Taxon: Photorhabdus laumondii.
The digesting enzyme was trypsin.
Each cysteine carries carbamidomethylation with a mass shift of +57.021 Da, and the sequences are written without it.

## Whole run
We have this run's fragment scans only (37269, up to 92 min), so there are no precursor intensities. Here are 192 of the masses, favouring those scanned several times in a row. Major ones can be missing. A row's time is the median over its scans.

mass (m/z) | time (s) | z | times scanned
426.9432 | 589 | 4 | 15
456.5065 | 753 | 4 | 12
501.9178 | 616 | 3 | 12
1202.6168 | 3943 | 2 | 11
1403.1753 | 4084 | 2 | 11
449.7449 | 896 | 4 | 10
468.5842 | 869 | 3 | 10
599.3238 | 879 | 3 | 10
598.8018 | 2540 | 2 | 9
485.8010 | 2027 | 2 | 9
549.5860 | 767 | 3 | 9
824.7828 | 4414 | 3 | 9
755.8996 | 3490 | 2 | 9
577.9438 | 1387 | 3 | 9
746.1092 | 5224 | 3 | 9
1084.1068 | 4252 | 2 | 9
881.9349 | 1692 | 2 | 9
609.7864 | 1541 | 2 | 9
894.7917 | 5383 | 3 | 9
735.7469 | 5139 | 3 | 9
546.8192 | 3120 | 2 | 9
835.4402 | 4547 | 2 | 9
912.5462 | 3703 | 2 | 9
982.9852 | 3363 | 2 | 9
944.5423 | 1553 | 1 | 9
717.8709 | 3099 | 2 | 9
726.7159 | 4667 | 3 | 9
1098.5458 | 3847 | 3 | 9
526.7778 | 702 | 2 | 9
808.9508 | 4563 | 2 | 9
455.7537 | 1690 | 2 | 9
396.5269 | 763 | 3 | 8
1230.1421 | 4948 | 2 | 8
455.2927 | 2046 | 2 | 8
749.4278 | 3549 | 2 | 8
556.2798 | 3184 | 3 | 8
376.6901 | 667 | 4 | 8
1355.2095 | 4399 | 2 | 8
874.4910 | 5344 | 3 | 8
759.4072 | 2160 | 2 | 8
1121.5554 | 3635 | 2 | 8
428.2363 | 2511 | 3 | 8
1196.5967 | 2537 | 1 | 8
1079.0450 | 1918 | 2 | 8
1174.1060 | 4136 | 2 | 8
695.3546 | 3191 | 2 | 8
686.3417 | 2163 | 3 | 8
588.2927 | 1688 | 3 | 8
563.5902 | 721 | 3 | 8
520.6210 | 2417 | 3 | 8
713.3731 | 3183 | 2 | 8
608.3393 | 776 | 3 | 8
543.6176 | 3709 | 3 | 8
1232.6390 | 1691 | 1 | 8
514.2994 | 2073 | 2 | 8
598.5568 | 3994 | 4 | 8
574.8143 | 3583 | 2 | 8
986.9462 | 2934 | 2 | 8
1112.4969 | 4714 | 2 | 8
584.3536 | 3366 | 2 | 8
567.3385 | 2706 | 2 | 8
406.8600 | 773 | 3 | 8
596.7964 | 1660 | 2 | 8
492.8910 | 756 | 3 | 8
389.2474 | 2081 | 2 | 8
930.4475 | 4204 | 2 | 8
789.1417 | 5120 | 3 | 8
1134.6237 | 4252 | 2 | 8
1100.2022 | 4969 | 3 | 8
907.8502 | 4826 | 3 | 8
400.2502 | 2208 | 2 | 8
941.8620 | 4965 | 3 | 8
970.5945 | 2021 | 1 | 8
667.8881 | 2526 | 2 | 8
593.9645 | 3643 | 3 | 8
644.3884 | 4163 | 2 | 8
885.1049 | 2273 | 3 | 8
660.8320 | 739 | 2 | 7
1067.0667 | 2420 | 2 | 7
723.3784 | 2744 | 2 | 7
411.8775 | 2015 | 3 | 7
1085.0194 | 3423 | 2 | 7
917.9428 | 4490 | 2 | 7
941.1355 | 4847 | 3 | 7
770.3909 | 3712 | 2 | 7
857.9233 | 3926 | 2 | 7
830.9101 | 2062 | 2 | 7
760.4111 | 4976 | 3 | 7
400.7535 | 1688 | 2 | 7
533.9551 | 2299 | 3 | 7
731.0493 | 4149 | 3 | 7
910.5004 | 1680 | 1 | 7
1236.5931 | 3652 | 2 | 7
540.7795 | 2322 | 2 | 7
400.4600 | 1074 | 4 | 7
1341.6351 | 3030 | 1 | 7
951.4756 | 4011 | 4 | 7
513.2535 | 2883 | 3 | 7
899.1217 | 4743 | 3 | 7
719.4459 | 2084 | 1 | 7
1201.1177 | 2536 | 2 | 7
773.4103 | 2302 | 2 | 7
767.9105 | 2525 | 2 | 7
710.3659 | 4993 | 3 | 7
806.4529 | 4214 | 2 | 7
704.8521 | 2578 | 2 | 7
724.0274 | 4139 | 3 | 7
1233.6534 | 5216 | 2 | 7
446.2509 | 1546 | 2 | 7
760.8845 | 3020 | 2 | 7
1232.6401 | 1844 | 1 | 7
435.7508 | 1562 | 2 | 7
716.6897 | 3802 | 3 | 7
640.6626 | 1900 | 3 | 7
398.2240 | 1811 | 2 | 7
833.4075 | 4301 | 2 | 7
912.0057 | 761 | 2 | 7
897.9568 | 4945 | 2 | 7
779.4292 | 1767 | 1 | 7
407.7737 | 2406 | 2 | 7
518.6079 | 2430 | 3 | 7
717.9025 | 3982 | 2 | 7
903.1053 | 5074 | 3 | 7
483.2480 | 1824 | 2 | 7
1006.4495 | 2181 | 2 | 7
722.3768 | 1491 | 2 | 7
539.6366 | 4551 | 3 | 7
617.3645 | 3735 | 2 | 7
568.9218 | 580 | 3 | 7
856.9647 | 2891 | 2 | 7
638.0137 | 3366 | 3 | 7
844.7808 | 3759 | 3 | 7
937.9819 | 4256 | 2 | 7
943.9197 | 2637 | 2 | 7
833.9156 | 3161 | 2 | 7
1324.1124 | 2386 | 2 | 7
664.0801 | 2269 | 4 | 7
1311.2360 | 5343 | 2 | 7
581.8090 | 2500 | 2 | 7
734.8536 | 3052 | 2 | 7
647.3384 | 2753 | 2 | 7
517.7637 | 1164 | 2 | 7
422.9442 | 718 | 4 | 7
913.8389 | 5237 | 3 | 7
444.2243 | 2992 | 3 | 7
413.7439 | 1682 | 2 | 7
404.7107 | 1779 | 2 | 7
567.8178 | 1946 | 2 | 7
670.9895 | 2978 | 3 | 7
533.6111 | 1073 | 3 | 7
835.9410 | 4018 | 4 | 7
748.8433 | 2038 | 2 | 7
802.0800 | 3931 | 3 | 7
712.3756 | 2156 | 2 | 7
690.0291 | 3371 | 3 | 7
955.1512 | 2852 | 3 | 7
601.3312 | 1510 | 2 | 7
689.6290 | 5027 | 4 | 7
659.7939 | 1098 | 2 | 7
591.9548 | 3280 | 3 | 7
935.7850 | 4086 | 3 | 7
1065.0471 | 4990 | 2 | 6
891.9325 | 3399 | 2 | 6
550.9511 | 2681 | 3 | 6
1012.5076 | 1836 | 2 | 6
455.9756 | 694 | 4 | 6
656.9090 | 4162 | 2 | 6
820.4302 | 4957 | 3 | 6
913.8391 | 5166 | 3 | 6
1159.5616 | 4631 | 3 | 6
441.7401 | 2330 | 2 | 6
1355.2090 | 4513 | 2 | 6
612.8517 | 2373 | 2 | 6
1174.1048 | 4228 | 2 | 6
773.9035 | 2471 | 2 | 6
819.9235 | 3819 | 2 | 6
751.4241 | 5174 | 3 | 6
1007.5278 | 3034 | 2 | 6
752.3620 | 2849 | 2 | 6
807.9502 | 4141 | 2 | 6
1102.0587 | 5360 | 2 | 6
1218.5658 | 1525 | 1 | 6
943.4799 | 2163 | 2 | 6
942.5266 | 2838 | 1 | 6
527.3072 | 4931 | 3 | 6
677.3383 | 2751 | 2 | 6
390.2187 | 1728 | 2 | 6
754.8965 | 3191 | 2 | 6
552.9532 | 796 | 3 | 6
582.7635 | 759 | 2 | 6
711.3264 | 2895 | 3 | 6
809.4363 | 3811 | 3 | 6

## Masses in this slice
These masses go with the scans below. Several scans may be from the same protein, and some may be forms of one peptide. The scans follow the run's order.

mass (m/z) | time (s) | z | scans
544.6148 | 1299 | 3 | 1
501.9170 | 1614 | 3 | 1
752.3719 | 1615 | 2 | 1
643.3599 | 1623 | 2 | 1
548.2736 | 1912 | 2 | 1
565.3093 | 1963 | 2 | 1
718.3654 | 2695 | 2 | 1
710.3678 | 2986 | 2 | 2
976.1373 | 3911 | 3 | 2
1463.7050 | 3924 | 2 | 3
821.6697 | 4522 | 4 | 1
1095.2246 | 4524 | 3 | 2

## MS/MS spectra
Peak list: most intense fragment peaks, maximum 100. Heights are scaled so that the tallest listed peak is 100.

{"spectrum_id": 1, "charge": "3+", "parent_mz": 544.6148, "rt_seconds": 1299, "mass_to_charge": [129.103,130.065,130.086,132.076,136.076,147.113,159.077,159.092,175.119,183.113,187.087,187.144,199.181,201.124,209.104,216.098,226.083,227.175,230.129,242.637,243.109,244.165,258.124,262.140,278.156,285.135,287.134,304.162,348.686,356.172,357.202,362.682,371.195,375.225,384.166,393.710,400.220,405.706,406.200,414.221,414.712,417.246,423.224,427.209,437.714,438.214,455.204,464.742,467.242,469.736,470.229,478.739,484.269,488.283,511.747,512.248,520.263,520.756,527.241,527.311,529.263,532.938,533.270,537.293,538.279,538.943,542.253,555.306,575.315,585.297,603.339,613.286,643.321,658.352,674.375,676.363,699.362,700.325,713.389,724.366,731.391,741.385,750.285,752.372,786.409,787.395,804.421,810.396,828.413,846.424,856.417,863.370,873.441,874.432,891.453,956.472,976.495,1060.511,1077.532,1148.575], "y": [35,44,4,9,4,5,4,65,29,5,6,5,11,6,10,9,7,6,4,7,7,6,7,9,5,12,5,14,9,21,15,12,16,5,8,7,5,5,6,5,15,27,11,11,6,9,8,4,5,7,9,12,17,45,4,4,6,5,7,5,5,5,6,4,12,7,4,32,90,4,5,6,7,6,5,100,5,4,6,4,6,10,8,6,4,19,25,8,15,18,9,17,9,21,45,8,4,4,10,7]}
Ions assigned:
m/z 159.077: internal SA
m/z 159.092: W immonium
m/z 175.119: y(1)
m/z 183.113: b(2)-NH3
m/z 209.104: internal HA
m/z 216.098: internal SQ
m/z 230.129: internal AW-CO
m/z 242.637: b(4)++
m/z 258.124: internal AW
m/z 278.156: b(5)++
m/z 285.135: internal FH
m/z 287.134: y(2)-NH3
m/z 304.162: y(2)
m/z 356.172: internal AFH
m/z 362.682: b(6)-NH3++
m/z 371.195: b(6)++
m/z 393.710: y(7)-H2O++
m/z 400.220: y(3)-NH3
m/z 405.706: b(7)-H2O++
m/z 406.200: b(7)-NH3++
m/z 414.712: b(7)++
m/z 417.246: y(3)
m/z 427.209: internal AFHA
m/z 437.714: y(8)-NH3++
m/z 467.242: b(4)-NH3
m/z 469.736: b(8)-H2O++
m/z 470.229: b(8)-NH3++
m/z 478.739: b(8)++
m/z 484.269: b(4)
m/z 488.283: y(4)
m/z 520.263: b(9)-H2O++
m/z 520.756: b(9)-NH3++
m/z 527.311: a(5)
m/z 529.263: b(9)++
m/z 537.293: b(5)-H2O
m/z 538.279: b(5)-NH3
m/z 538.943: precursor-NH3+++
m/z 542.253: internal FHAW
m/z 555.306: b(5)
m/z 575.315: y(5)
m/z 643.321: y(11)++
m/z 658.352: y(6)-H2O
m/z 676.363: y(6)
m/z 713.389: a(6)
m/z 741.385: b(6)
m/z 752.372: y(13)++
m/z 786.409: y(7)-H2O
m/z 787.395: y(7)-NH3
m/z 804.421: y(7)
m/z 828.413: b(7)
m/z 873.441: y(8)-H2O
m/z 874.432: y(8)-NH3
m/z 891.453: y(8)
m/z 956.472: b(8)
m/z 1060.511: y(9)-NH3
m/z 1077.532: y(9)
m/z 1148.575: y(10)
Peptide: KAFHAWSQTSAIER
Assignment confidence: secure
Could also be: none found

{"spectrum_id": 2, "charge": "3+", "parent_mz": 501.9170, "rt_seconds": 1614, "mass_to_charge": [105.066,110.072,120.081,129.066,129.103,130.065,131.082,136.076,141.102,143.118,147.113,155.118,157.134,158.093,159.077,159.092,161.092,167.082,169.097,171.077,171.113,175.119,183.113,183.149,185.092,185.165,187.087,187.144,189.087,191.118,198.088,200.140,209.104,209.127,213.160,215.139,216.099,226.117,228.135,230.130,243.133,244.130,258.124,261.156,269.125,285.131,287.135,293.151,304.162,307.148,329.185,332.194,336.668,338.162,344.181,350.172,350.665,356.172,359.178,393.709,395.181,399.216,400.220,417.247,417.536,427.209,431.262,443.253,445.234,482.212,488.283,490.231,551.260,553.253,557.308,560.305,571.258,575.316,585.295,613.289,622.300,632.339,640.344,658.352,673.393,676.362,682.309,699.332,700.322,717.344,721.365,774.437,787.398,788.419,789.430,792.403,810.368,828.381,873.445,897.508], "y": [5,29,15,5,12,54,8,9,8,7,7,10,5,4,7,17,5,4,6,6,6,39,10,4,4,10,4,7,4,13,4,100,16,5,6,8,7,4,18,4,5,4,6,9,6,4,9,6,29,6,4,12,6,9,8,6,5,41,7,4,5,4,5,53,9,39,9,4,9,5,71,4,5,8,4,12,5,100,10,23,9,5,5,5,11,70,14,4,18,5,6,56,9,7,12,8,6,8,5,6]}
Compared with scan 1, this peptide measures about 128.09 Da lighter. The peaks in common include scan 1's y(1), y(2), y(3), y(4), y(5) and y(6). Moved by the same mass, divided by the ion's charge: scan 1's b(4) to 356.172 (b(3) here), b(5) to 427.209 (b(4) here), b(6) to 613.289 (b(5) here), b(6)++ to 307.148 (b(5)++ here), b(7) to 700.322 (b(6) here).
Ions assigned:
m/z 110.072: H immonium
m/z 120.081: F immonium
m/z 131.082: internal SA-CO
m/z 158.093: y(1)-NH3
m/z 159.077: internal SA
m/z 159.092: W immonium
m/z 161.092: internal TS-CO
m/z 171.077: internal TS-H2O
m/z 175.119: y(1)
m/z 189.087: internal TS
m/z 191.118: a(2)
m/z 198.088: internal SQ-H2O
m/z 209.104: internal HA
m/z 209.127: y(3)++
m/z 215.139: internal IE-CO
m/z 216.099: internal SQ
m/z 230.130: internal AW-CO
m/z 243.133: internal IE
m/z 258.124: internal AW
m/z 285.131: internal FH
m/z 287.135: y(2)-NH3
m/z 304.162: y(2)
m/z 307.148: b(5)++
m/z 338.162: b(3)-H2O
m/z 350.665: b(6)++
m/z 356.172: b(3)
m/z 393.709: y(7)-H2O++
m/z 395.181: internal HAW
m/z 399.216: a(4)
m/z 400.220: y(3)-NH3
m/z 417.247: y(3)
m/z 427.209: b(4)
m/z 482.212: internal HAWS
m/z 488.283: y(4)
m/z 557.308: y(5)-H2O
m/z 575.316: y(5)
m/z 585.295: a(5)
m/z 613.289: b(5)
m/z 658.352: y(6)-H2O
m/z 676.362: y(6)
m/z 682.309: b(6)-H2O
m/z 700.322: b(6)
m/z 787.398: y(7)-NH3
m/z 810.368: b(7)-H2O
m/z 828.381: b(7)
m/z 873.445: y(8)-H2O
Peptide: AFHAWSQTSAIER
Assignment confidence: secure
Could also be: none found
Further peaks fit a co-eluting peptide: LPAVATSMGR [z=2] - y(5) 551.260, y(6) 622.300, y(7) 721.365, y(8) 792.403

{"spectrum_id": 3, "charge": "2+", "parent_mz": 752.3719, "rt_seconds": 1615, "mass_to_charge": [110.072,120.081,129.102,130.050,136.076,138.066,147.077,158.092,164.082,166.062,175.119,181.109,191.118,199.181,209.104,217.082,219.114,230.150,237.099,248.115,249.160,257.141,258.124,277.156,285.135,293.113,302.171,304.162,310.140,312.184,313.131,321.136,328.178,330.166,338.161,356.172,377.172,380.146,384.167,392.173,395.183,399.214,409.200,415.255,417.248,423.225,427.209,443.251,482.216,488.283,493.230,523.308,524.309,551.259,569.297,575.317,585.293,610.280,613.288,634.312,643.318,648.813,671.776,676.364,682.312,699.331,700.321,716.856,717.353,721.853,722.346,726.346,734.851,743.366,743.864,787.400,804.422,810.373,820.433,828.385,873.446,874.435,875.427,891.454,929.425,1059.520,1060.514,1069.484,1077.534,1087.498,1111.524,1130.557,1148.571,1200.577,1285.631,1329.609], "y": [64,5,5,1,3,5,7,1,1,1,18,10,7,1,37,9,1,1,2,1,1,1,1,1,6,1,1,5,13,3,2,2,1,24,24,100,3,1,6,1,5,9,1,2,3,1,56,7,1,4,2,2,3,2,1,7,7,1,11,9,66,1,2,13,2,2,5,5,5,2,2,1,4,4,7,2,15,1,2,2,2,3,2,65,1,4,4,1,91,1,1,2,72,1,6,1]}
The same neutral mass as scan 2, in a different charge state and at about the same time. Shared peaks include scan 2's b(6), b(7), y(1), y(2), y(3), y(4), y(5) and y(6).
Ions assigned:
m/z 110.072: H immonium
m/z 120.081: F immonium
m/z 158.092: y(1)-NH3
m/z 175.119: y(1)
m/z 181.109: internal HA-CO
m/z 191.118: a(2)
m/z 209.104: internal HA
m/z 219.114: b(2)
m/z 257.141: internal FH-CO
m/z 258.124: internal AW
m/z 285.135: internal FH
m/z 304.162: y(2)
m/z 328.178: a(3)
m/z 338.161: b(3)-H2O
m/z 356.172: b(3)
m/z 395.183: internal HAW
m/z 399.214: a(4)
m/z 409.200: b(4)-H2O
m/z 417.248: y(3)
m/z 427.209: b(4)
m/z 482.216: internal HAWS
m/z 488.283: y(4)
m/z 575.317: y(5)
m/z 585.293: a(5)
m/z 613.288: b(5)
m/z 634.312: y(11)-H2O++
m/z 643.318: y(11)++
m/z 676.364: y(6)
m/z 682.312: b(6)-H2O
m/z 700.321: b(6)
m/z 716.856: y(12)++
m/z 717.353: y(12)++ isotope
m/z 743.366: precursor-H2O++
m/z 743.864: precursor-NH3++
m/z 787.400: y(7)-NH3
m/z 804.422: y(7)
m/z 810.373: b(7)-H2O
m/z 828.385: b(7)
m/z 873.446: y(8)-H2O
m/z 874.435: y(8)-NH3
m/z 875.427: y(8)-NH3 isotope
m/z 891.454: y(8)
m/z 929.425: b(8)
m/z 1059.520: y(9)-H2O
m/z 1060.514: y(9)-NH3
m/z 1069.484: b(10)-H2O
m/z 1077.534: y(9)
m/z 1087.498: b(10)
m/z 1130.557: y(10)-H2O
m/z 1148.571: y(10)
m/z 1200.577: b(11)
m/z 1285.631: y(11)
Peptide: AFHAWSQTSAIER
Assignment confidence: secure
Could also be: none found

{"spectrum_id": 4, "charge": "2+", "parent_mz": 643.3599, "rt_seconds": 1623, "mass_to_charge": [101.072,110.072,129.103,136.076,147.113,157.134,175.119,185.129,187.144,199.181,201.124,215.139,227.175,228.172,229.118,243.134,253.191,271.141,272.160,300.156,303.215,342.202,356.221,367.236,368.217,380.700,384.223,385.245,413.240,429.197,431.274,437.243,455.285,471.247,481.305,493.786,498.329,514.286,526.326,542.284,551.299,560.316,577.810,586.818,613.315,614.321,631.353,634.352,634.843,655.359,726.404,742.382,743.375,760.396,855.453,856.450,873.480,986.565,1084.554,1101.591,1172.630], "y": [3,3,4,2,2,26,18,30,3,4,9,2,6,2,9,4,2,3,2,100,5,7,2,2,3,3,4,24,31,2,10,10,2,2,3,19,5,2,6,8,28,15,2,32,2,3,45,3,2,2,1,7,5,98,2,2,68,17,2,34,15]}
Ions assigned:
m/z 101.072: Q immonium
m/z 157.134: a(2)
m/z 175.119: y(1)
m/z 185.129: b(2)
m/z 199.181: internal LL-CO
m/z 201.124: internal DL-CO
m/z 215.139: internal LE-CO
m/z 227.175: internal LL
m/z 229.118: internal DL
m/z 243.134: internal LE
m/z 272.160: a(3)
m/z 300.156: b(3)
m/z 303.215: y(2)
m/z 342.202: internal DLL
m/z 356.221: internal LLE
m/z 380.700: y(6)++
m/z 385.245: a(4)
m/z 413.240: b(4)
m/z 431.274: y(3)
m/z 437.243: y(7)++
m/z 471.247: internal DLLE
m/z 493.786: y(8)++
m/z 498.329: a(5)
m/z 526.326: b(5)
m/z 551.299: y(9)++
m/z 560.316: y(4)
m/z 577.810: y(10)-H2O++
m/z 586.818: y(10)++
m/z 614.321: y(5)-NH3
m/z 631.353: y(5)
m/z 634.352: precursor-H2O++
m/z 634.843: precursor-NH3++
m/z 726.404: b(7)
m/z 742.382: y(6)-H2O
m/z 743.375: y(6)-NH3
m/z 760.396: y(6)
m/z 855.453: b(8)
m/z 856.450: y(7)-NH3
m/z 873.480: y(7)
m/z 986.565: y(8)
m/z 1084.554: y(9)-NH3
m/z 1101.591: y(9)
m/z 1172.630: y(10)
Peptide: IADLLEAEQKR
Assignment confidence: secure
Could also be: none found

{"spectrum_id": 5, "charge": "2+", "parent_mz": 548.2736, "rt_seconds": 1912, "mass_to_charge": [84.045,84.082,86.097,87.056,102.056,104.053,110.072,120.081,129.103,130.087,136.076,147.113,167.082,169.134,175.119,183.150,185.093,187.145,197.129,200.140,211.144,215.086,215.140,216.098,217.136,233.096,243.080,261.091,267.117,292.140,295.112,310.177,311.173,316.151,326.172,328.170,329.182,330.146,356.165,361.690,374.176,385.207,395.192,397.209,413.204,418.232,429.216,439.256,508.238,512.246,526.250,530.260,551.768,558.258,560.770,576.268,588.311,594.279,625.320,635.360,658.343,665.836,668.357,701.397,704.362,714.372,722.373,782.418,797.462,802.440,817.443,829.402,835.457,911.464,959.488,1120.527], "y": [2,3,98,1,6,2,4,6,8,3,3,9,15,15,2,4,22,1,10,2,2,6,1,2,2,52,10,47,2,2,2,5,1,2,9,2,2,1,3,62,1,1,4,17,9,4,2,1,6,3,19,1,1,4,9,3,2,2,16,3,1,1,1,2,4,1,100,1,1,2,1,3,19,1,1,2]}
Ions assigned:
m/z 84.045: E-H2O immonium
m/z 84.082: K-NH3 immonium
m/z 86.097: L/I immonium
m/z 102.056: a(1)
m/z 104.053: M immonium
m/z 129.103: y(1)-H2O
m/z 130.087: y(1)-NH3
m/z 136.076: Y immonium
m/z 147.113: y(1)
m/z 169.134: internal PV-CO
m/z 183.150: internal LP-CO
m/z 197.129: internal PV
m/z 211.144: internal LP
m/z 233.096: a(2)
m/z 243.080: b(2)-H2O
m/z 261.091: b(2)
m/z 310.177: y(2)
m/z 316.151: internal VES
m/z 326.172: internal PVE
m/z 356.165: b(3)-H2O
m/z 361.690: y(6)++
m/z 374.176: b(3)
m/z 397.209: y(3)
m/z 413.204: internal PVES
m/z 418.232: y(7)++
m/z 439.256: internal LPVE
m/z 508.238: y(4)-H2O
m/z 526.250: y(4)
m/z 576.268: internal PVESY
m/z 625.320: y(5)
m/z 704.362: y(6)-H2O
m/z 722.373: y(6)
m/z 817.443: y(7)-H2O
m/z 835.457: y(7)
Peptide: EMLPVESYK
Assignment confidence: secure
Could also be: none found

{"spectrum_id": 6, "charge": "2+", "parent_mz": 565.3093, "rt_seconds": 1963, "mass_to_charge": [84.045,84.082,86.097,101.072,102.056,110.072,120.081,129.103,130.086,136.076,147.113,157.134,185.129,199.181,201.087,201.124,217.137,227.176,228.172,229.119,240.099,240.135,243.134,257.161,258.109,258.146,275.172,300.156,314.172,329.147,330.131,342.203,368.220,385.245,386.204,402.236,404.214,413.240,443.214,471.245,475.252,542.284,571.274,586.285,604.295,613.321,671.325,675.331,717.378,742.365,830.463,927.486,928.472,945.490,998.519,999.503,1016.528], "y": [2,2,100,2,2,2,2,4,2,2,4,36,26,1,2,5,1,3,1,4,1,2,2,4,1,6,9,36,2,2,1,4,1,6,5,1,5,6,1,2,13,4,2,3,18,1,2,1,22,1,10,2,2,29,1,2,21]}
Relative to scan 4, the neutral mass is about 156.10 Da lighter. Recurring here: scan 4's b(2), b(3) and b(4). Shifted by that mass: scan 4's y(2) to 147.113 (y(1) here), y(3) to 275.172 (y(2) here), y(4) to 404.214 (y(3) here), y(5) to 475.252 (y(4) here), y(6) to 604.295 (y(5) here).
Ions assigned:
m/z 84.045: E-H2O immonium
m/z 84.082: K-NH3 immonium
m/z 86.097: L/I immonium
m/z 101.072: Q immonium
m/z 102.056: E immonium
m/z 129.103: y(1)-H2O
m/z 130.086: y(1)-NH3
m/z 147.113: y(1)
m/z 157.134: a(2)
m/z 185.129: b(2)
m/z 199.181: internal LL-CO
m/z 201.087: internal EA
m/z 201.124: internal DL-CO
m/z 227.176: internal LL
m/z 229.119: internal DL
m/z 240.099: internal EQ-H2O
m/z 243.134: internal LE
m/z 257.161: y(2)-H2O
m/z 258.109: internal EQ
m/z 258.146: y(2)-NH3
m/z 275.172: y(2)
m/z 300.156: b(3)
m/z 314.172: internal LEA
m/z 329.147: internal AEQ
m/z 330.131: internal EAE
m/z 342.203: internal DLL
m/z 385.245: a(4)
m/z 386.204: y(3)-H2O
m/z 404.214: y(3)
m/z 413.240: b(4)
m/z 443.214: internal LEAE
m/z 471.245: internal DLLE
m/z 475.252: y(4)
m/z 586.285: y(5)-H2O
m/z 604.295: y(5)
m/z 717.378: y(6)
m/z 830.463: y(7)
m/z 927.486: y(8)-H2O
m/z 945.490: y(8)
m/z 998.519: y(9)-H2O
m/z 999.503: y(9)-NH3
m/z 1016.528: y(9)
Peptide: IADLLEAEQK
Assignment confidence: secure
Could also be: none found

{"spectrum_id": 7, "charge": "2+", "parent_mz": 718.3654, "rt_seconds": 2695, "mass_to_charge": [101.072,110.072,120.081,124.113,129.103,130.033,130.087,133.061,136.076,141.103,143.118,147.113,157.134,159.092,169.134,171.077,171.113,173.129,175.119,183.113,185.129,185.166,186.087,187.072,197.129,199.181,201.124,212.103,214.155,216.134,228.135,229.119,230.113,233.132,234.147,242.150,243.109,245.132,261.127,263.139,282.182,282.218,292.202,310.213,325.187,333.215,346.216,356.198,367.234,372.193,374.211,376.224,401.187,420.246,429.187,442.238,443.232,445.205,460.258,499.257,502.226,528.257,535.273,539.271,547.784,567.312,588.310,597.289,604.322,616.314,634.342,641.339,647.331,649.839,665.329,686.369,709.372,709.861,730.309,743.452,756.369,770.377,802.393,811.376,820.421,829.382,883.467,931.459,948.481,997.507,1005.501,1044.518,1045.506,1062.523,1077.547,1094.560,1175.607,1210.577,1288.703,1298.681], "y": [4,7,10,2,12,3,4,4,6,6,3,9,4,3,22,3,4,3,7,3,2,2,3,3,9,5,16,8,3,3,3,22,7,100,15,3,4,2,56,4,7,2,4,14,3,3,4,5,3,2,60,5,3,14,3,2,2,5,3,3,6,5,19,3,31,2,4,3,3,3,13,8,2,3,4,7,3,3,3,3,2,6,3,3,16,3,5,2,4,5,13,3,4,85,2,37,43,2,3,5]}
Ions assigned:
m/z 101.072: Q immonium
m/z 129.103: y(1)-H2O
m/z 130.087: y(1)-NH3
m/z 143.118: internal IG-CO
m/z 147.113: y(1)
m/z 159.092: W immonium
m/z 171.113: internal IG
m/z 186.087: internal GQ
m/z 197.129: b(2)-CH4SO
m/z 216.134: y(2)-H2O
m/z 228.135: internal IGG
m/z 233.132: a(2)
m/z 234.147: y(2)
m/z 243.109: internal GGQ
m/z 261.127: b(2)
m/z 310.213: b(3)-CH4SO
m/z 333.215: y(3)
m/z 346.216: a(3)
m/z 356.198: b(3)-H2O
m/z 367.234: b(4)-CH4SO
m/z 374.211: b(3)
m/z 401.187: internal WVD
m/z 420.246: y(4)
m/z 429.187: internal GGQW
m/z 535.273: y(5)
m/z 588.310: y(11)++
m/z 616.314: b(6)
m/z 634.342: y(6)
m/z 686.369: precursor-CH4SO++
m/z 709.861: precursor-NH3++
m/z 802.393: b(7)
m/z 820.421: y(7)
m/z 931.459: y(8)-NH3
m/z 948.481: y(8)
m/z 1005.501: y(9)
m/z 1044.518: y(10)-H2O
m/z 1045.506: y(10)-NH3
m/z 1062.523: y(10)
m/z 1175.607: y(11)
m/z 1288.703: y(12)
Peptide: M(+15.99)LIGGQWVDSVSK
Assignment confidence: secure
Could also be: none found

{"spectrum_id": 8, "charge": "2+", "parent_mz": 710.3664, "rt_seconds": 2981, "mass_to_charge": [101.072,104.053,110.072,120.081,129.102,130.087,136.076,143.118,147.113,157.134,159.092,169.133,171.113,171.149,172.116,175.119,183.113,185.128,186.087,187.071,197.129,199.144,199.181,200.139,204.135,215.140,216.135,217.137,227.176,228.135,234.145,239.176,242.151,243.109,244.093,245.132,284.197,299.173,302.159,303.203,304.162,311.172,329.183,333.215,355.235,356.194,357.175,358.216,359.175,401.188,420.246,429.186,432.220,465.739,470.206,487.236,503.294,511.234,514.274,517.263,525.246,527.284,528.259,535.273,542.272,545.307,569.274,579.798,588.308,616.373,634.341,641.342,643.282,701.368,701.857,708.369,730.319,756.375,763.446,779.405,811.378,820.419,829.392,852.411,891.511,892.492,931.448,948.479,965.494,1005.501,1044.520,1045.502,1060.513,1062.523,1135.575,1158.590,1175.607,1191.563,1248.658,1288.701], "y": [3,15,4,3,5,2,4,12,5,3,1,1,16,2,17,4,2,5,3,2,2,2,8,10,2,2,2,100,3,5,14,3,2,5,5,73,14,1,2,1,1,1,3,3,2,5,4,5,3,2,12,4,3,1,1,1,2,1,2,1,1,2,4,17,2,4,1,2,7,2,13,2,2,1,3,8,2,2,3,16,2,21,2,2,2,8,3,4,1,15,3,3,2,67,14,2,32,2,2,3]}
Against scan 7, this peptide measures about 16.00 Da lighter. The peaks in common include that scan's y(6), y(7), y(8), y(9), y(10), y(11), y(11)++ and y(12). Moved by the same mass: scan 7's b(2) to 245.132, b(3) to 358.216.
Ions assigned:
m/z 101.072: Q immonium
m/z 104.053: M immonium
m/z 129.102: y(1)-H2O
m/z 130.087: y(1)-NH3
m/z 143.118: internal IG-CO
m/z 147.113: y(1)
m/z 159.092: W immonium
m/z 171.113: internal IG
m/z 186.087: internal GQ
m/z 199.181: internal LI-CO
m/z 216.135: y(2)-H2O
m/z 217.137: a(2)
m/z 227.176: internal LI
m/z 234.145: y(2)
m/z 243.109: internal GGQ
m/z 245.132: b(2)
m/z 284.197: internal LIG
m/z 333.215: y(3)
m/z 356.194: internal IGGQ
m/z 358.216: b(3)
m/z 401.188: internal WVD
m/z 420.246: y(4)
m/z 429.186: internal GGQW
m/z 465.739: y(8)-H2O++
m/z 517.263: y(5)-H2O
m/z 535.273: y(5)
m/z 579.798: y(11)-NH3++
m/z 588.308: y(11)++
m/z 634.341: y(6)
m/z 701.368: precursor-H2O++
m/z 701.857: precursor-NH3++
m/z 820.419: y(7)
m/z 931.448: y(8)-NH3
m/z 948.479: y(8)
m/z 1005.501: y(9)
m/z 1044.520: y(10)-H2O
m/z 1045.502: y(10)-NH3
m/z 1062.523: y(10)
m/z 1158.590: y(11)-NH3
m/z 1175.607: y(11)
m/z 1288.701: y(12)
Peptide: MLIGGQWVDSVSK
Assignment confidence: secure
Could also be: none found
Further peaks fit a co-eluting peptide: NLMDEEAEALVGK [z=2] - y(2) 204.135, b(2) 228.135, y(3) 303.203, b(3) 359.175, y(6) 616.373, y(10) 1060.513, y(11) 1191.563

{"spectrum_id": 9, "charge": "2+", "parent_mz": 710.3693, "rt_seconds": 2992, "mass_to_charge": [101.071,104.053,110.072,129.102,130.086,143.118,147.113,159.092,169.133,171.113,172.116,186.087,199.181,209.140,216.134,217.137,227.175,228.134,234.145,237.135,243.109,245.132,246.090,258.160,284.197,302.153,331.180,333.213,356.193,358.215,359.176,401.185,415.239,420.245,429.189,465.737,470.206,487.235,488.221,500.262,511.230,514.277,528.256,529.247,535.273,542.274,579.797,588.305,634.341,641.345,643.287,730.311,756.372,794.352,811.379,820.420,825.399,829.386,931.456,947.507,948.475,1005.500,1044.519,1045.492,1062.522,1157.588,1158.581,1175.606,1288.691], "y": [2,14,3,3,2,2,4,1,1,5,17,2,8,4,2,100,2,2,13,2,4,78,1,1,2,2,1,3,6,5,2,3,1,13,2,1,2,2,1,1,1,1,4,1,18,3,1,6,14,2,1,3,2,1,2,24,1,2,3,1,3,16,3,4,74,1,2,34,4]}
The same precursor as scan 8 and at about the same time. Shared peaks include that scan's y(6), y(7), y(8), y(9), y(10), y(11), y(11)++ and y(12).
Ions assigned:
m/z 101.071: Q immonium
m/z 104.053: M immonium
m/z 129.102: y(1)-H2O
m/z 130.086: y(1)-NH3
m/z 143.118: internal IG-CO
m/z 147.113: y(1)
m/z 159.092: W immonium
m/z 171.113: internal IG
m/z 186.087: internal GQ
m/z 199.181: internal LI-CO
m/z 216.134: y(2)-H2O
m/z 217.137: a(2)
m/z 227.175: internal LI
m/z 228.134: internal IGG
m/z 234.145: y(2)
m/z 243.109: internal GGQ
m/z 245.132: b(2)
m/z 284.197: internal LIG
m/z 333.213: y(3)
m/z 356.193: internal IGGQ
m/z 358.215: b(3)
m/z 401.185: internal WVD
m/z 415.239: b(4)
m/z 420.245: y(4)
m/z 429.189: internal GGQW
m/z 465.737: y(8)-H2O++
m/z 488.221: internal WVDS
m/z 529.247: internal QWVD
m/z 535.273: y(5)
m/z 579.797: y(11)-NH3++
m/z 588.305: y(11)++
m/z 634.341: y(6)
m/z 820.420: y(7)
m/z 931.456: y(8)-NH3
m/z 948.475: y(8)
m/z 1005.500: y(9)
m/z 1044.519: y(10)-H2O
m/z 1045.492: y(10)-NH3
m/z 1062.522: y(10)
m/z 1157.588: y(11)-H2O
m/z 1158.581: y(11)-NH3
m/z 1175.606: y(11)
m/z 1288.691: y(12)
Peptide: MLIGGQWVDSVSK
Assignment confidence: secure
Could also be: none found

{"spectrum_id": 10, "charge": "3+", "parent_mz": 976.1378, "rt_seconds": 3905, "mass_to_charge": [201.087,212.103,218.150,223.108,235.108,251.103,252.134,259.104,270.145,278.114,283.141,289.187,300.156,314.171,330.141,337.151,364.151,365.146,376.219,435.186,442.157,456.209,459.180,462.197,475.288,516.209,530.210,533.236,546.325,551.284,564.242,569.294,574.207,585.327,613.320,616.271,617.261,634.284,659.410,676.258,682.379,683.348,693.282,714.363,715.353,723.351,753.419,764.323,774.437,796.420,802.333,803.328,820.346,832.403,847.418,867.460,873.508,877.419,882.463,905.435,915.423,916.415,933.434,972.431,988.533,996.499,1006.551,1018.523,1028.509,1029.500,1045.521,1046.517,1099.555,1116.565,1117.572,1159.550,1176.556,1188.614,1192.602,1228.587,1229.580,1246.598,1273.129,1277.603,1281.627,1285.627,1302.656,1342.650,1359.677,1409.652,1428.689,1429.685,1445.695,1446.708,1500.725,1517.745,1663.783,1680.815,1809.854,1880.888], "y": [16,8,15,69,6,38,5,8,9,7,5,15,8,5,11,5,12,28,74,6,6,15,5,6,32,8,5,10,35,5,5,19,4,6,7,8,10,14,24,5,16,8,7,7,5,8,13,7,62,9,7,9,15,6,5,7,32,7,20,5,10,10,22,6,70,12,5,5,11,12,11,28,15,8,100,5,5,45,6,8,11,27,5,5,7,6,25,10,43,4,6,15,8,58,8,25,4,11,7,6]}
Ions assigned:
m/z 201.087: internal AE
m/z 212.103: internal NP
m/z 218.150: y(2)
m/z 223.108: a(2)
m/z 235.108: internal YA
m/z 251.103: b(2)
m/z 252.134: internal PAT-H2O
m/z 259.104: internal SGN
m/z 270.145: internal PAT
m/z 278.114: internal YN
m/z 283.141: internal NPA
m/z 289.187: y(3)
m/z 300.156: internal GEL
m/z 314.171: internal LAE
m/z 330.141: internal ASGN
m/z 337.151: a(3)
m/z 364.151: internal AEY
m/z 365.146: b(3)
m/z 376.219: y(4)
m/z 435.186: internal AEYA
m/z 456.209: internal PATGE
m/z 459.180: internal EDVD
m/z 462.197: b(4)
m/z 475.288: y(5)
m/z 516.209: b(5)-NH3
m/z 533.236: b(5)
m/z 546.325: y(6)
m/z 569.294: internal PATGEL
m/z 616.271: b(6)-H2O
m/z 617.261: b(6)-NH3
m/z 634.284: b(6)
m/z 659.410: y(7)
m/z 774.437: y(8)
m/z 802.333: b(8)-H2O
m/z 803.328: b(8)-NH3
m/z 820.346: b(8)
m/z 832.403: y(17)-NH3++
m/z 873.508: y(9)
m/z 905.435: y(18)++
m/z 915.423: b(9)-H2O
m/z 916.415: b(9)-H2O isotope
m/z 933.434: b(9)
m/z 988.533: y(10)
m/z 1018.523: a(10)
m/z 1028.509: b(10)-H2O
m/z 1029.500: b(10)-H2O isotope
m/z 1045.521: y(21)-NH3++
m/z 1046.517: b(10)
m/z 1188.614: y(12)
m/z 1228.587: b(12)-H2O
m/z 1229.580: b(12)-NH3
m/z 1246.598: b(12)
m/z 1273.129: y(26)-NH3++
m/z 1281.627: y(26)++
m/z 1285.627: y(13)-NH3
m/z 1302.656: y(13)
m/z 1342.650: y(14)-NH3
m/z 1359.677: y(14)
m/z 1409.652: b(13)
m/z 1428.689: y(15)-H2O
m/z 1429.685: y(15)-NH3
m/z 1446.708: y(15)
m/z 1500.725: y(16)-NH3
m/z 1517.745: y(16)
m/z 1663.783: y(17)-NH3
m/z 1680.815: y(17)
m/z 1880.888: y(19)
Peptide: SYNPATGELLAEYASGNAEDVDLAVSAAK
Assignment confidence: secure
Could also be: none found

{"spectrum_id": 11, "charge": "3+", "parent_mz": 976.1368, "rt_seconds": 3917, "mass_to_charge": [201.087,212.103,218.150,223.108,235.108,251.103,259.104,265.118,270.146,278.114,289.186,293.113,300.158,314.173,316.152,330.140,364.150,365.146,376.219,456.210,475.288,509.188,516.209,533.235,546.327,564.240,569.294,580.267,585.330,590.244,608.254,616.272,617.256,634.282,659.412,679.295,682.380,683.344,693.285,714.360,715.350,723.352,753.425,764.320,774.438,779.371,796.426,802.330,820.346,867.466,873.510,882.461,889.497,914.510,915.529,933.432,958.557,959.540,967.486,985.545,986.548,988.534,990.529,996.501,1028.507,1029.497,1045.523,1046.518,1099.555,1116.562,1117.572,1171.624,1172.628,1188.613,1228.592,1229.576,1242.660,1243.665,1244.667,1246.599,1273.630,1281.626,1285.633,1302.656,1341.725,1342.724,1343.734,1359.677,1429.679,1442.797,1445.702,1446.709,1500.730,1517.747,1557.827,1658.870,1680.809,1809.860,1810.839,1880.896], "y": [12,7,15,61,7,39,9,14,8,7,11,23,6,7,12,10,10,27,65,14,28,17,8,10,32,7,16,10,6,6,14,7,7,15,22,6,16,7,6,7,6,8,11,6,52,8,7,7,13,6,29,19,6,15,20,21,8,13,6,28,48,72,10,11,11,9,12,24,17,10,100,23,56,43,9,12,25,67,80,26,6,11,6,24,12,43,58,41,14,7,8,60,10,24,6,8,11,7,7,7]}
Same precursor as scan 10 and at about the same time. The peaks in common include that scan's y(12), y(13), y(14), y(15), y(16), y(17), y(19) and y(26)++.
Ions assigned:
m/z 201.087: internal AE
m/z 212.103: internal NP
m/z 218.150: y(2)
m/z 223.108: a(2)
m/z 235.108: internal YA
m/z 251.103: b(2)
m/z 259.104: internal SGN
m/z 270.146: internal PAT
m/z 278.114: internal YN
m/z 289.186: y(3)
m/z 300.158: internal GEL
m/z 314.173: internal LAE
m/z 330.140: internal ASGN
m/z 364.150: internal AEY
m/z 365.146: b(3)
m/z 376.219: y(4)
m/z 456.210: internal PATGE
m/z 475.288: y(5)
m/z 516.209: b(5)-NH3
m/z 533.235: b(5)
m/z 546.327: y(6)
m/z 569.294: internal PATGEL
m/z 616.272: b(6)-H2O
m/z 617.256: b(6)-NH3
m/z 634.282: b(6)
m/z 659.412: y(7)
m/z 715.350: y(15)-NH3++
m/z 774.438: y(8)
m/z 820.346: b(8)
m/z 873.510: y(9)
m/z 933.432: b(9)
m/z 988.534: y(10)
m/z 1028.507: b(10)-H2O
m/z 1029.497: b(10)-NH3
m/z 1045.523: y(21)-NH3++
m/z 1046.518: b(10)
m/z 1188.613: y(12)
m/z 1228.592: b(12)-H2O
m/z 1229.576: b(12)-NH3
m/z 1246.599: b(12)
m/z 1281.626: y(26)++
m/z 1285.633: y(13)-NH3
m/z 1302.656: y(13)
m/z 1359.677: y(14)
m/z 1429.679: y(15)-NH3
m/z 1446.709: y(15)
m/z 1500.730: y(16)-NH3
m/z 1517.747: y(16)
m/z 1680.809: y(17)
m/z 1880.896: y(19)
Peptide: SYNPATGELLAEYASGNAEDVDLAVSAAK
Assignment confidence: secure
Could also be: none found
Further peaks fit a co-eluting peptide: YETDVVAWANEQAALLR [z=2] - b(2) 293.113, b(4) 509.188, b(5) 608.254, y(8) 914.510, y(9) 985.545, y(10) 1171.624, y(11) 1242.660, y(12) 1341.725

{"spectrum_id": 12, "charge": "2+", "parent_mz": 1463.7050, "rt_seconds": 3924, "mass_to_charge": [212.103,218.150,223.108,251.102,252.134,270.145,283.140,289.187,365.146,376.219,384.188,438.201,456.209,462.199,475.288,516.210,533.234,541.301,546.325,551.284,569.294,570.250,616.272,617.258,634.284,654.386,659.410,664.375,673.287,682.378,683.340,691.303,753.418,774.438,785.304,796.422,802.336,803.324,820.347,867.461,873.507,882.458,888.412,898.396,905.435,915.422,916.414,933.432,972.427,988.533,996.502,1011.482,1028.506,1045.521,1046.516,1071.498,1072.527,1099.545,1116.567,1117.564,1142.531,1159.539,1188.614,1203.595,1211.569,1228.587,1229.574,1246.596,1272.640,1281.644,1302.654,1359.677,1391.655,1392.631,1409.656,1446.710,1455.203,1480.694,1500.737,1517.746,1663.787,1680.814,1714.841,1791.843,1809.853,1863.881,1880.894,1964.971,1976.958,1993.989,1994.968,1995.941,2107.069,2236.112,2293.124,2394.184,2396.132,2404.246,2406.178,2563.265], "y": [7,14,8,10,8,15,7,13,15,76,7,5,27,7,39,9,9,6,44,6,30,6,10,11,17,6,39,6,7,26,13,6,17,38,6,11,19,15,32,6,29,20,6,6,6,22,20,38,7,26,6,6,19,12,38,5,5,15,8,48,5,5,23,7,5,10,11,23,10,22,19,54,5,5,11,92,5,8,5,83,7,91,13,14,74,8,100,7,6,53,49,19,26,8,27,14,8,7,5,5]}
Same neutral mass as scan 10, at another charge and at about the same time. The peaks in common include scan 10's y(13), y(14), y(15), y(16), y(17), y(18)++, y(19) and y(26)++.
Ions assigned:
m/z 212.103: internal NP
m/z 218.150: y(2)
m/z 223.108: a(2)
m/z 251.102: b(2)
m/z 252.134: internal PAT-H2O
m/z 270.145: internal PAT
m/z 283.140: internal NPA
m/z 289.187: y(3)
m/z 365.146: b(3)
m/z 376.219: y(4)
m/z 384.188: internal NPAT
m/z 456.209: internal PATGE
m/z 462.199: b(4)
m/z 475.288: y(5)
m/z 516.210: b(5)-NH3
m/z 533.234: b(5)
m/z 546.325: y(6)
m/z 569.294: internal PATGEL
m/z 616.272: b(6)-H2O
m/z 617.258: b(6)-NH3
m/z 634.284: b(6)
m/z 659.410: y(7)
m/z 691.303: b(7)
m/z 774.438: y(8)
m/z 802.336: b(8)-H2O
m/z 803.324: b(8)-NH3
m/z 820.347: b(8)
m/z 873.507: y(9)
m/z 905.435: y(18)++
m/z 915.422: b(9)-H2O
m/z 916.414: b(9)-NH3
m/z 933.432: b(9)
m/z 988.533: y(10)
m/z 1028.506: b(10)-H2O
m/z 1045.521: y(21)-NH3++
m/z 1046.516: b(10)
m/z 1099.545: b(11)-H2O
m/z 1117.564: b(11)
m/z 1188.614: y(12)
m/z 1228.587: b(12)-H2O
m/z 1229.574: b(12)-NH3
m/z 1246.596: b(12)
m/z 1272.640: y(26)-H2O++
m/z 1281.644: y(26)++
m/z 1302.654: y(13)
m/z 1359.677: y(14)
m/z 1391.655: b(13)-H2O
m/z 1392.631: b(13)-NH3
m/z 1409.656: b(13)
m/z 1446.710: y(15)
m/z 1455.203: precursor-NH3++
m/z 1480.694: b(14)
m/z 1517.746: y(16)
m/z 1663.787: y(17)-NH3
m/z 1680.814: y(17)
m/z 1863.881: y(19)-NH3
m/z 1880.894: y(19)
m/z 1976.958: y(20)-NH3
m/z 1993.989: y(20)
m/z 1994.968: y(20) isotope
m/z 1995.941: y(20) 2nd isotope
m/z 2107.069: y(21)
m/z 2236.112: y(22)
m/z 2293.124: y(23)
m/z 2394.184: y(24)
Peptide: SYNPATGELLAEYASGNAEDVDLAVSAAK
Assignment confidence: secure
Could also be: none found

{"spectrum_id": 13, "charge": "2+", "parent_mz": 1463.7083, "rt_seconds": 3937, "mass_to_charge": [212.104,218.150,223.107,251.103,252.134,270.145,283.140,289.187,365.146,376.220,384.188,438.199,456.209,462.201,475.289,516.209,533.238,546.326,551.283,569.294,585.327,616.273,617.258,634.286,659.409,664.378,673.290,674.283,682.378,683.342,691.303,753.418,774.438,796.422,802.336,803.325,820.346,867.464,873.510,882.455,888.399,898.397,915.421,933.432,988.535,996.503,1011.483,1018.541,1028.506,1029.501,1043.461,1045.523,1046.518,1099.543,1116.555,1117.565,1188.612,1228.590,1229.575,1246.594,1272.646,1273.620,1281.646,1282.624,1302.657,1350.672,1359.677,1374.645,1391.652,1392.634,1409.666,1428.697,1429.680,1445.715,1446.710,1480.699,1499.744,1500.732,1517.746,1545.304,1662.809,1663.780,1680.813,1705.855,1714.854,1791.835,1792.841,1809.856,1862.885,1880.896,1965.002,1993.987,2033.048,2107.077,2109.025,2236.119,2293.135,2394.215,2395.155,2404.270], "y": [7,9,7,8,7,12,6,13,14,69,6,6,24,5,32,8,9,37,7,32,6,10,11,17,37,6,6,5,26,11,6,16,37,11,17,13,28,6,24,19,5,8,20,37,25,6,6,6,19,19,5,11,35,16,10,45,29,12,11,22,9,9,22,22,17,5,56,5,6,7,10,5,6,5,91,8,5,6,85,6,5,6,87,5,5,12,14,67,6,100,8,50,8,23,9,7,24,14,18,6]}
The same precursor as scan 12 and at about the same time. The peaks in common include that scan's y(16), y(17), y(19), y(20), y(21), y(22), y(23) and y(26)++.
Ions assigned:
m/z 212.104: internal NP
m/z 218.150: y(2)
m/z 223.107: a(2)
m/z 251.103: b(2)
m/z 252.134: internal PAT-H2O
m/z 270.145: internal PAT
m/z 283.140: internal NPA
m/z 289.187: y(3)
m/z 365.146: b(3)
m/z 376.220: y(4)
m/z 384.188: internal NPAT
m/z 456.209: internal PATGE
m/z 462.201: b(4)
m/z 475.289: y(5)
m/z 516.209: b(5)-NH3
m/z 533.238: b(5)
m/z 546.326: y(6)
m/z 569.294: internal PATGEL
m/z 616.273: b(6)-H2O
m/z 617.258: b(6)-NH3
m/z 634.286: b(6)
m/z 659.409: y(7)
m/z 673.290: b(7)-H2O
m/z 674.283: b(7)-NH3
m/z 691.303: b(7)
m/z 774.438: y(8)
m/z 802.336: b(8)-H2O
m/z 803.325: b(8)-NH3
m/z 820.346: b(8)
m/z 873.510: y(9)
m/z 915.421: b(9)-H2O
m/z 933.432: b(9)
m/z 988.535: y(10)
m/z 1028.506: b(10)-H2O
m/z 1029.501: b(10)-NH3
m/z 1045.523: y(21)-NH3++
m/z 1046.518: b(10)
m/z 1099.543: b(11)-H2O
m/z 1117.565: b(11)
m/z 1188.612: y(12)
m/z 1228.590: b(12)-H2O
m/z 1229.575: b(12)-NH3
m/z 1246.594: b(12)
m/z 1281.646: y(26)++
m/z 1302.657: y(13)
m/z 1359.677: y(14)
m/z 1391.652: b(13)-H2O
m/z 1392.634: b(13)-NH3
m/z 1409.666: b(13)
m/z 1428.697: y(15)-H2O
m/z 1429.680: y(15)-NH3
m/z 1446.710: y(15)
m/z 1480.699: b(14)
m/z 1499.744: y(16)-H2O
m/z 1500.732: y(16)-NH3
m/z 1517.746: y(16)
m/z 1662.809: y(17)-H2O
m/z 1663.780: y(17)-NH3
m/z 1680.813: y(17)
m/z 1791.835: b(18)-H2O
m/z 1792.841: b(18)-H2O isotope
m/z 1862.885: y(19)-H2O
m/z 1880.896: y(19)
m/z 1993.987: y(20)
m/z 2107.077: y(21)
m/z 2236.119: y(22)
m/z 2293.135: y(23)
Peptide: SYNPATGELLAEYASGNAEDVDLAVSAAK
Assignment confidence: secure
Could also be: none found

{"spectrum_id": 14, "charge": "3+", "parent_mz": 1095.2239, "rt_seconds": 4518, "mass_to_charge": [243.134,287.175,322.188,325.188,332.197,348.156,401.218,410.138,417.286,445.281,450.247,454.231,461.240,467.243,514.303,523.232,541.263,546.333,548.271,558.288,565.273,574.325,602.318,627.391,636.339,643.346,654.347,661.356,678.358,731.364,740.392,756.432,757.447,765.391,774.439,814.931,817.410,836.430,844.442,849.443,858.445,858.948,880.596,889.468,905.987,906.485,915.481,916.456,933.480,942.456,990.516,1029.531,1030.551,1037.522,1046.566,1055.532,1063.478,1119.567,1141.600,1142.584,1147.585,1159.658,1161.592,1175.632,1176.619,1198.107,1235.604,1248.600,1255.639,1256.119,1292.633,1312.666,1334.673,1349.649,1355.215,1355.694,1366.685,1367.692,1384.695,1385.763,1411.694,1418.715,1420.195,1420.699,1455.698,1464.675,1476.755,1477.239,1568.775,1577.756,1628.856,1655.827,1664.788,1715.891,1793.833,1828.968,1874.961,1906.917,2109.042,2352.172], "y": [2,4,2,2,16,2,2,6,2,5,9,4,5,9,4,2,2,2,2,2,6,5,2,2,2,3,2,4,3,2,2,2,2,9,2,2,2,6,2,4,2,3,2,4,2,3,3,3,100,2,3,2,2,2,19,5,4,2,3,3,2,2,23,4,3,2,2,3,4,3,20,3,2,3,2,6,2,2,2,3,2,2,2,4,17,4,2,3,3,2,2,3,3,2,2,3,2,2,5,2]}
Ions assigned:
m/z 243.134: internal LE
m/z 287.175: internal TGK
m/z 322.188: y(2)
m/z 325.188: internal PLN
m/z 332.197: b(3)
m/z 410.138: internal YMD
m/z 417.286: a(4)
m/z 445.281: b(4)
m/z 450.247: y(3)
m/z 454.231: internal PLNE
m/z 467.243: y(8)++
m/z 541.263: internal PLNES
m/z 546.333: a(5)
m/z 565.273: y(4)
m/z 574.325: b(5)
m/z 643.346: b(6)-H2O
m/z 654.347: internal PLNESL
m/z 661.356: b(6)
m/z 678.358: y(5)
m/z 756.432: b(7)-H2O
m/z 757.447: b(7)-H2O isotope
m/z 765.391: y(6)
m/z 774.439: b(7)
m/z 814.931: b(15)++
m/z 836.430: y(7)
m/z 849.443: b(16)-H2O++
m/z 858.445: b(16)++
m/z 858.948: b(16)++ isotope
m/z 889.468: b(8)
m/z 905.987: b(17)-H2O++
m/z 906.485: b(17)-NH3++
m/z 916.456: y(8)-NH3
m/z 933.480: y(8)
m/z 990.516: b(9)
m/z 1029.531: b(10)-H2O
m/z 1046.566: y(9)
m/z 1147.585: y(20)++
m/z 1161.592: y(10)
m/z 1175.632: b(11)
m/z 1176.619: b(11) isotope
m/z 1198.107: y(21)++
m/z 1292.633: y(11)
m/z 1385.763: b(13)
m/z 1411.694: y(25)-NH3++
m/z 1420.195: y(25)++
m/z 1420.699: y(25)++ isotope
m/z 1455.698: y(12)
m/z 1568.775: y(13)
m/z 1628.856: b(15)
m/z 1655.827: y(14)
m/z 1715.891: b(16)
m/z 1828.968: b(17)
m/z 2109.042: y(18)
Peptide: FAILESLDTGKPLNESLYMDLPASIDQFR
Assignment confidence: secure
Could also be: none found

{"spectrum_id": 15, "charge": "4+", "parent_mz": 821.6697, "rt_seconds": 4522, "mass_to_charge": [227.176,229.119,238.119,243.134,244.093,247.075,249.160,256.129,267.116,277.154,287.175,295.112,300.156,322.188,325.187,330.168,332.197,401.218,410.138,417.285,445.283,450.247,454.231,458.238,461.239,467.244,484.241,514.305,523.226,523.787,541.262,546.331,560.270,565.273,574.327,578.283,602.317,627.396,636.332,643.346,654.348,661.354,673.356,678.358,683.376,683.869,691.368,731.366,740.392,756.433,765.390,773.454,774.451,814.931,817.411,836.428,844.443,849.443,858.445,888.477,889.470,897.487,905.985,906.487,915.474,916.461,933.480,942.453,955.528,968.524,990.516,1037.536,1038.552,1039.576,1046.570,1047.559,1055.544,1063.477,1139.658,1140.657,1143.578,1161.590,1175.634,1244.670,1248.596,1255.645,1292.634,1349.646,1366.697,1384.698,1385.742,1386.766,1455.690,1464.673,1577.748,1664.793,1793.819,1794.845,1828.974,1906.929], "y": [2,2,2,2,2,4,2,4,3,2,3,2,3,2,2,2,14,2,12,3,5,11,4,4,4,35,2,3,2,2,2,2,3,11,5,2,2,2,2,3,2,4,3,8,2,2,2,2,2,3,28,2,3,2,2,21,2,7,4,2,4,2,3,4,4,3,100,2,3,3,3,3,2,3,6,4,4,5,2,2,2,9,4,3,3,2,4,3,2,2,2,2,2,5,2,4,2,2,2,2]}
The same neutral mass as scan 14, in a different charge state and at about the same time. The peaks in common include that scan's y(6), y(7), y(8), y(8)++, y(9), y(10), y(11) and y(12).
Ions assigned:
m/z 227.176: internal IL
m/z 229.119: internal LD
m/z 238.119: internal PAS-H2O
m/z 243.134: internal LE
m/z 244.093: internal NE
m/z 247.075: internal MD
m/z 249.160: internal LY-CO
m/z 256.129: internal PAS
m/z 267.116: internal YM-CO
m/z 277.154: internal LY
m/z 287.175: internal TGK
m/z 295.112: internal YM
m/z 322.188: y(2)
m/z 325.187: internal PLN
m/z 330.168: internal LES
m/z 332.197: b(3)
m/z 410.138: internal YMD
m/z 417.285: a(4)
m/z 445.283: b(4)
m/z 450.247: y(3)
m/z 454.231: internal PLNE
m/z 458.238: y(8)-H2O++
m/z 467.244: y(8)++
m/z 484.241: internal PASID
m/z 523.226: internal LYMD
m/z 523.787: y(9)++
m/z 541.262: internal PLNES
m/z 546.331: a(5)
m/z 565.273: y(4)
m/z 574.327: b(5)
m/z 643.346: b(6)-H2O
m/z 654.348: internal PLNESL
m/z 661.354: b(6)
m/z 678.358: y(5)
m/z 756.433: b(7)-H2O
m/z 765.390: y(6)
m/z 814.931: b(15)++
m/z 817.411: precursor-NH3++++
m/z 836.428: y(7)
m/z 849.443: b(16)-H2O++
m/z 858.445: b(16)++
m/z 889.470: b(8)
m/z 905.985: b(17)-H2O++
m/z 906.487: b(17)-H2O++ isotope
m/z 915.474: y(8)-H2O
m/z 916.461: y(8)-NH3
m/z 933.480: y(8)
m/z 990.516: b(9)
m/z 1046.570: y(9)
m/z 1047.559: y(9) isotope
m/z 1143.578: y(10)-H2O
m/z 1161.590: y(10)
m/z 1175.634: b(11)
m/z 1292.634: y(11)
m/z 1455.690: y(12)
m/z 1828.974: b(17)
Peptide: FAILESLDTGKPLNESLYMDLPASIDQFR
Assignment confidence: secure
Could also be: none found

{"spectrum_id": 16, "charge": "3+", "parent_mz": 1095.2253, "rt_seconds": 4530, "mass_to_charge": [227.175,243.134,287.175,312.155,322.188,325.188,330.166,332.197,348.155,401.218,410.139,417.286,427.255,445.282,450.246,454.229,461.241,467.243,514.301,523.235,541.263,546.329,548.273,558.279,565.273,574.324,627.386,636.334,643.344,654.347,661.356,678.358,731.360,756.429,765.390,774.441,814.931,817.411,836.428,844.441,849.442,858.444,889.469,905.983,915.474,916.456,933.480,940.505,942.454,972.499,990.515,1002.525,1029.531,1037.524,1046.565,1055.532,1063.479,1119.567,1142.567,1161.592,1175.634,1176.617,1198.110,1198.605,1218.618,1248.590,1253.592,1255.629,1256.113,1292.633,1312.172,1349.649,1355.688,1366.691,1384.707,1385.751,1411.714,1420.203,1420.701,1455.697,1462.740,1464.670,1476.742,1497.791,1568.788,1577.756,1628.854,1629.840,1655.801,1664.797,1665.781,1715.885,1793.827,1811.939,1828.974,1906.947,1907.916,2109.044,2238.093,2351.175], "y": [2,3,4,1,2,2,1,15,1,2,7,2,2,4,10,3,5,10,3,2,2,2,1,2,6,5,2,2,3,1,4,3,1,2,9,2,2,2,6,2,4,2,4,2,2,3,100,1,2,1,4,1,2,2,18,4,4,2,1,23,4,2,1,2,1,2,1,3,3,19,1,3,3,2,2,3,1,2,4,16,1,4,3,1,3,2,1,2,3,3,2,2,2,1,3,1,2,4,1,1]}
The same precursor as scan 14 and at about the same time. The peaks in common include that scan's y(10), y(11), y(12), y(13), y(14), y(18), y(21)++ and y(25)++.
Ions assigned:
m/z 227.175: internal IL
m/z 243.134: internal LE
m/z 287.175: internal TGK
m/z 312.155: internal LES-H2O
m/z 322.188: y(2)
m/z 325.188: internal PLN
m/z 330.166: internal LES
m/z 332.197: b(3)
m/z 410.139: internal YMD
m/z 417.286: a(4)
m/z 427.255: internal AILE
m/z 445.282: b(4)
m/z 450.246: y(3)
m/z 454.229: internal PLNE
m/z 467.243: y(8)++
m/z 541.263: internal PLNES
m/z 546.329: a(5)
m/z 565.273: y(4)
m/z 574.324: b(5)
m/z 643.344: b(6)-H2O
m/z 654.347: internal PLNESL
m/z 661.356: b(6)
m/z 678.358: y(5)
m/z 756.429: b(7)-H2O
m/z 765.390: y(6)
m/z 774.441: b(7)
m/z 814.931: b(15)++
m/z 836.428: y(7)
m/z 849.442: b(16)-H2O++
m/z 858.444: b(16)++
m/z 889.469: b(8)
m/z 905.983: b(17)-H2O++
m/z 915.474: y(8)-H2O
m/z 916.456: y(8)-NH3
m/z 933.480: y(8)
m/z 972.499: b(9)-H2O
m/z 990.515: b(9)
m/z 1029.531: b(10)-H2O
m/z 1046.565: y(9)
m/z 1161.592: y(10)
m/z 1175.634: b(11)
m/z 1198.110: y(21)++
m/z 1198.605: y(21)++ isotope
m/z 1255.629: y(22)++
m/z 1256.113: y(22)++ isotope
m/z 1292.633: y(11)
m/z 1420.203: y(25)++
m/z 1420.701: y(25)++ isotope
m/z 1455.697: y(12)
m/z 1476.742: y(26)++
m/z 1568.788: y(13)
m/z 1628.854: b(15)
m/z 1629.840: b(15) isotope
m/z 1655.801: y(14)
m/z 1715.885: b(16)
m/z 1811.939: b(17)-NH3
m/z 1828.974: b(17)
m/z 2109.044: y(18)
m/z 2238.093: b(20)
m/z 2351.175: b(21)
Peptide: FAILESLDTGKPLNESLYMDLPASIDQFR
Assignment confidence: secure
Could also be: none found

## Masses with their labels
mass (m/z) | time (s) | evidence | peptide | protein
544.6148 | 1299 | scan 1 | KAFHAWSQTSAIER | Aldehyde dehydrogenase family protein (A0A6L9JKY3)
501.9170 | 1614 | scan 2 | AFHAWSQTSAIER | Aldehyde dehydrogenase family protein (A0A6L9JKY3)
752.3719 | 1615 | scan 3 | AFHAWSQTSAIER | Aldehyde dehydrogenase family protein (A0A6L9JKY3)
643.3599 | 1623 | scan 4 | IADLLEAEQKR | Aldehyde dehydrogenase family protein (A0A6L9JKY3)
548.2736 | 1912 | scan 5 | EMLPVESYK | Aldehyde dehydrogenase family protein (A0A6L9JKY3)
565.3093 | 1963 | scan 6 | IADLLEAEQK | Aldehyde dehydrogenase family protein (A0A6L9JKY3)
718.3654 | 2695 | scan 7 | M(+15.99)LIGGQWVDSVSK | Aldehyde dehydrogenase family protein (A0A6L9JKY3)
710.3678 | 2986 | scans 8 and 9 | MLIGGQWVDSVSK | Aldehyde dehydrogenase family protein (A0A6L9JKY3)
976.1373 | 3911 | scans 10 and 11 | SYNPATGELLAEYASGNAEDVDLAVSAAK | Aldehyde dehydrogenase family protein (A0A6L9JKY3)
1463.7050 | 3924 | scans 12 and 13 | SYNPATGELLAEYASGNAEDVDLAVSAAK | Aldehyde dehydrogenase family protein (A0A6L9JKY3)
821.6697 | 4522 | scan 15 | FAILESLDTGKPLNESLYMDLPASIDQFR | Aldehyde dehydrogenase family protein (A0A6L9JKY3)
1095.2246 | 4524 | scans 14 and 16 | FAILESLDTGKPLNESLYMDLPASIDQFR | Aldehyde dehydrogenase family protein (A0A6L9JKY3)

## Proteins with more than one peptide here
- Scans 1, 2, 3, 4, 5, 6, 7, 8, 9, 10, 11, 12, 13, 14, 15 and 16: 8 peptides of Aldehyde dehydrogenase family protein (GPY51_05675, A0A6L9JKY3). These scans cover residues 10-31, 36-78 and 85-124 of its 494 residues.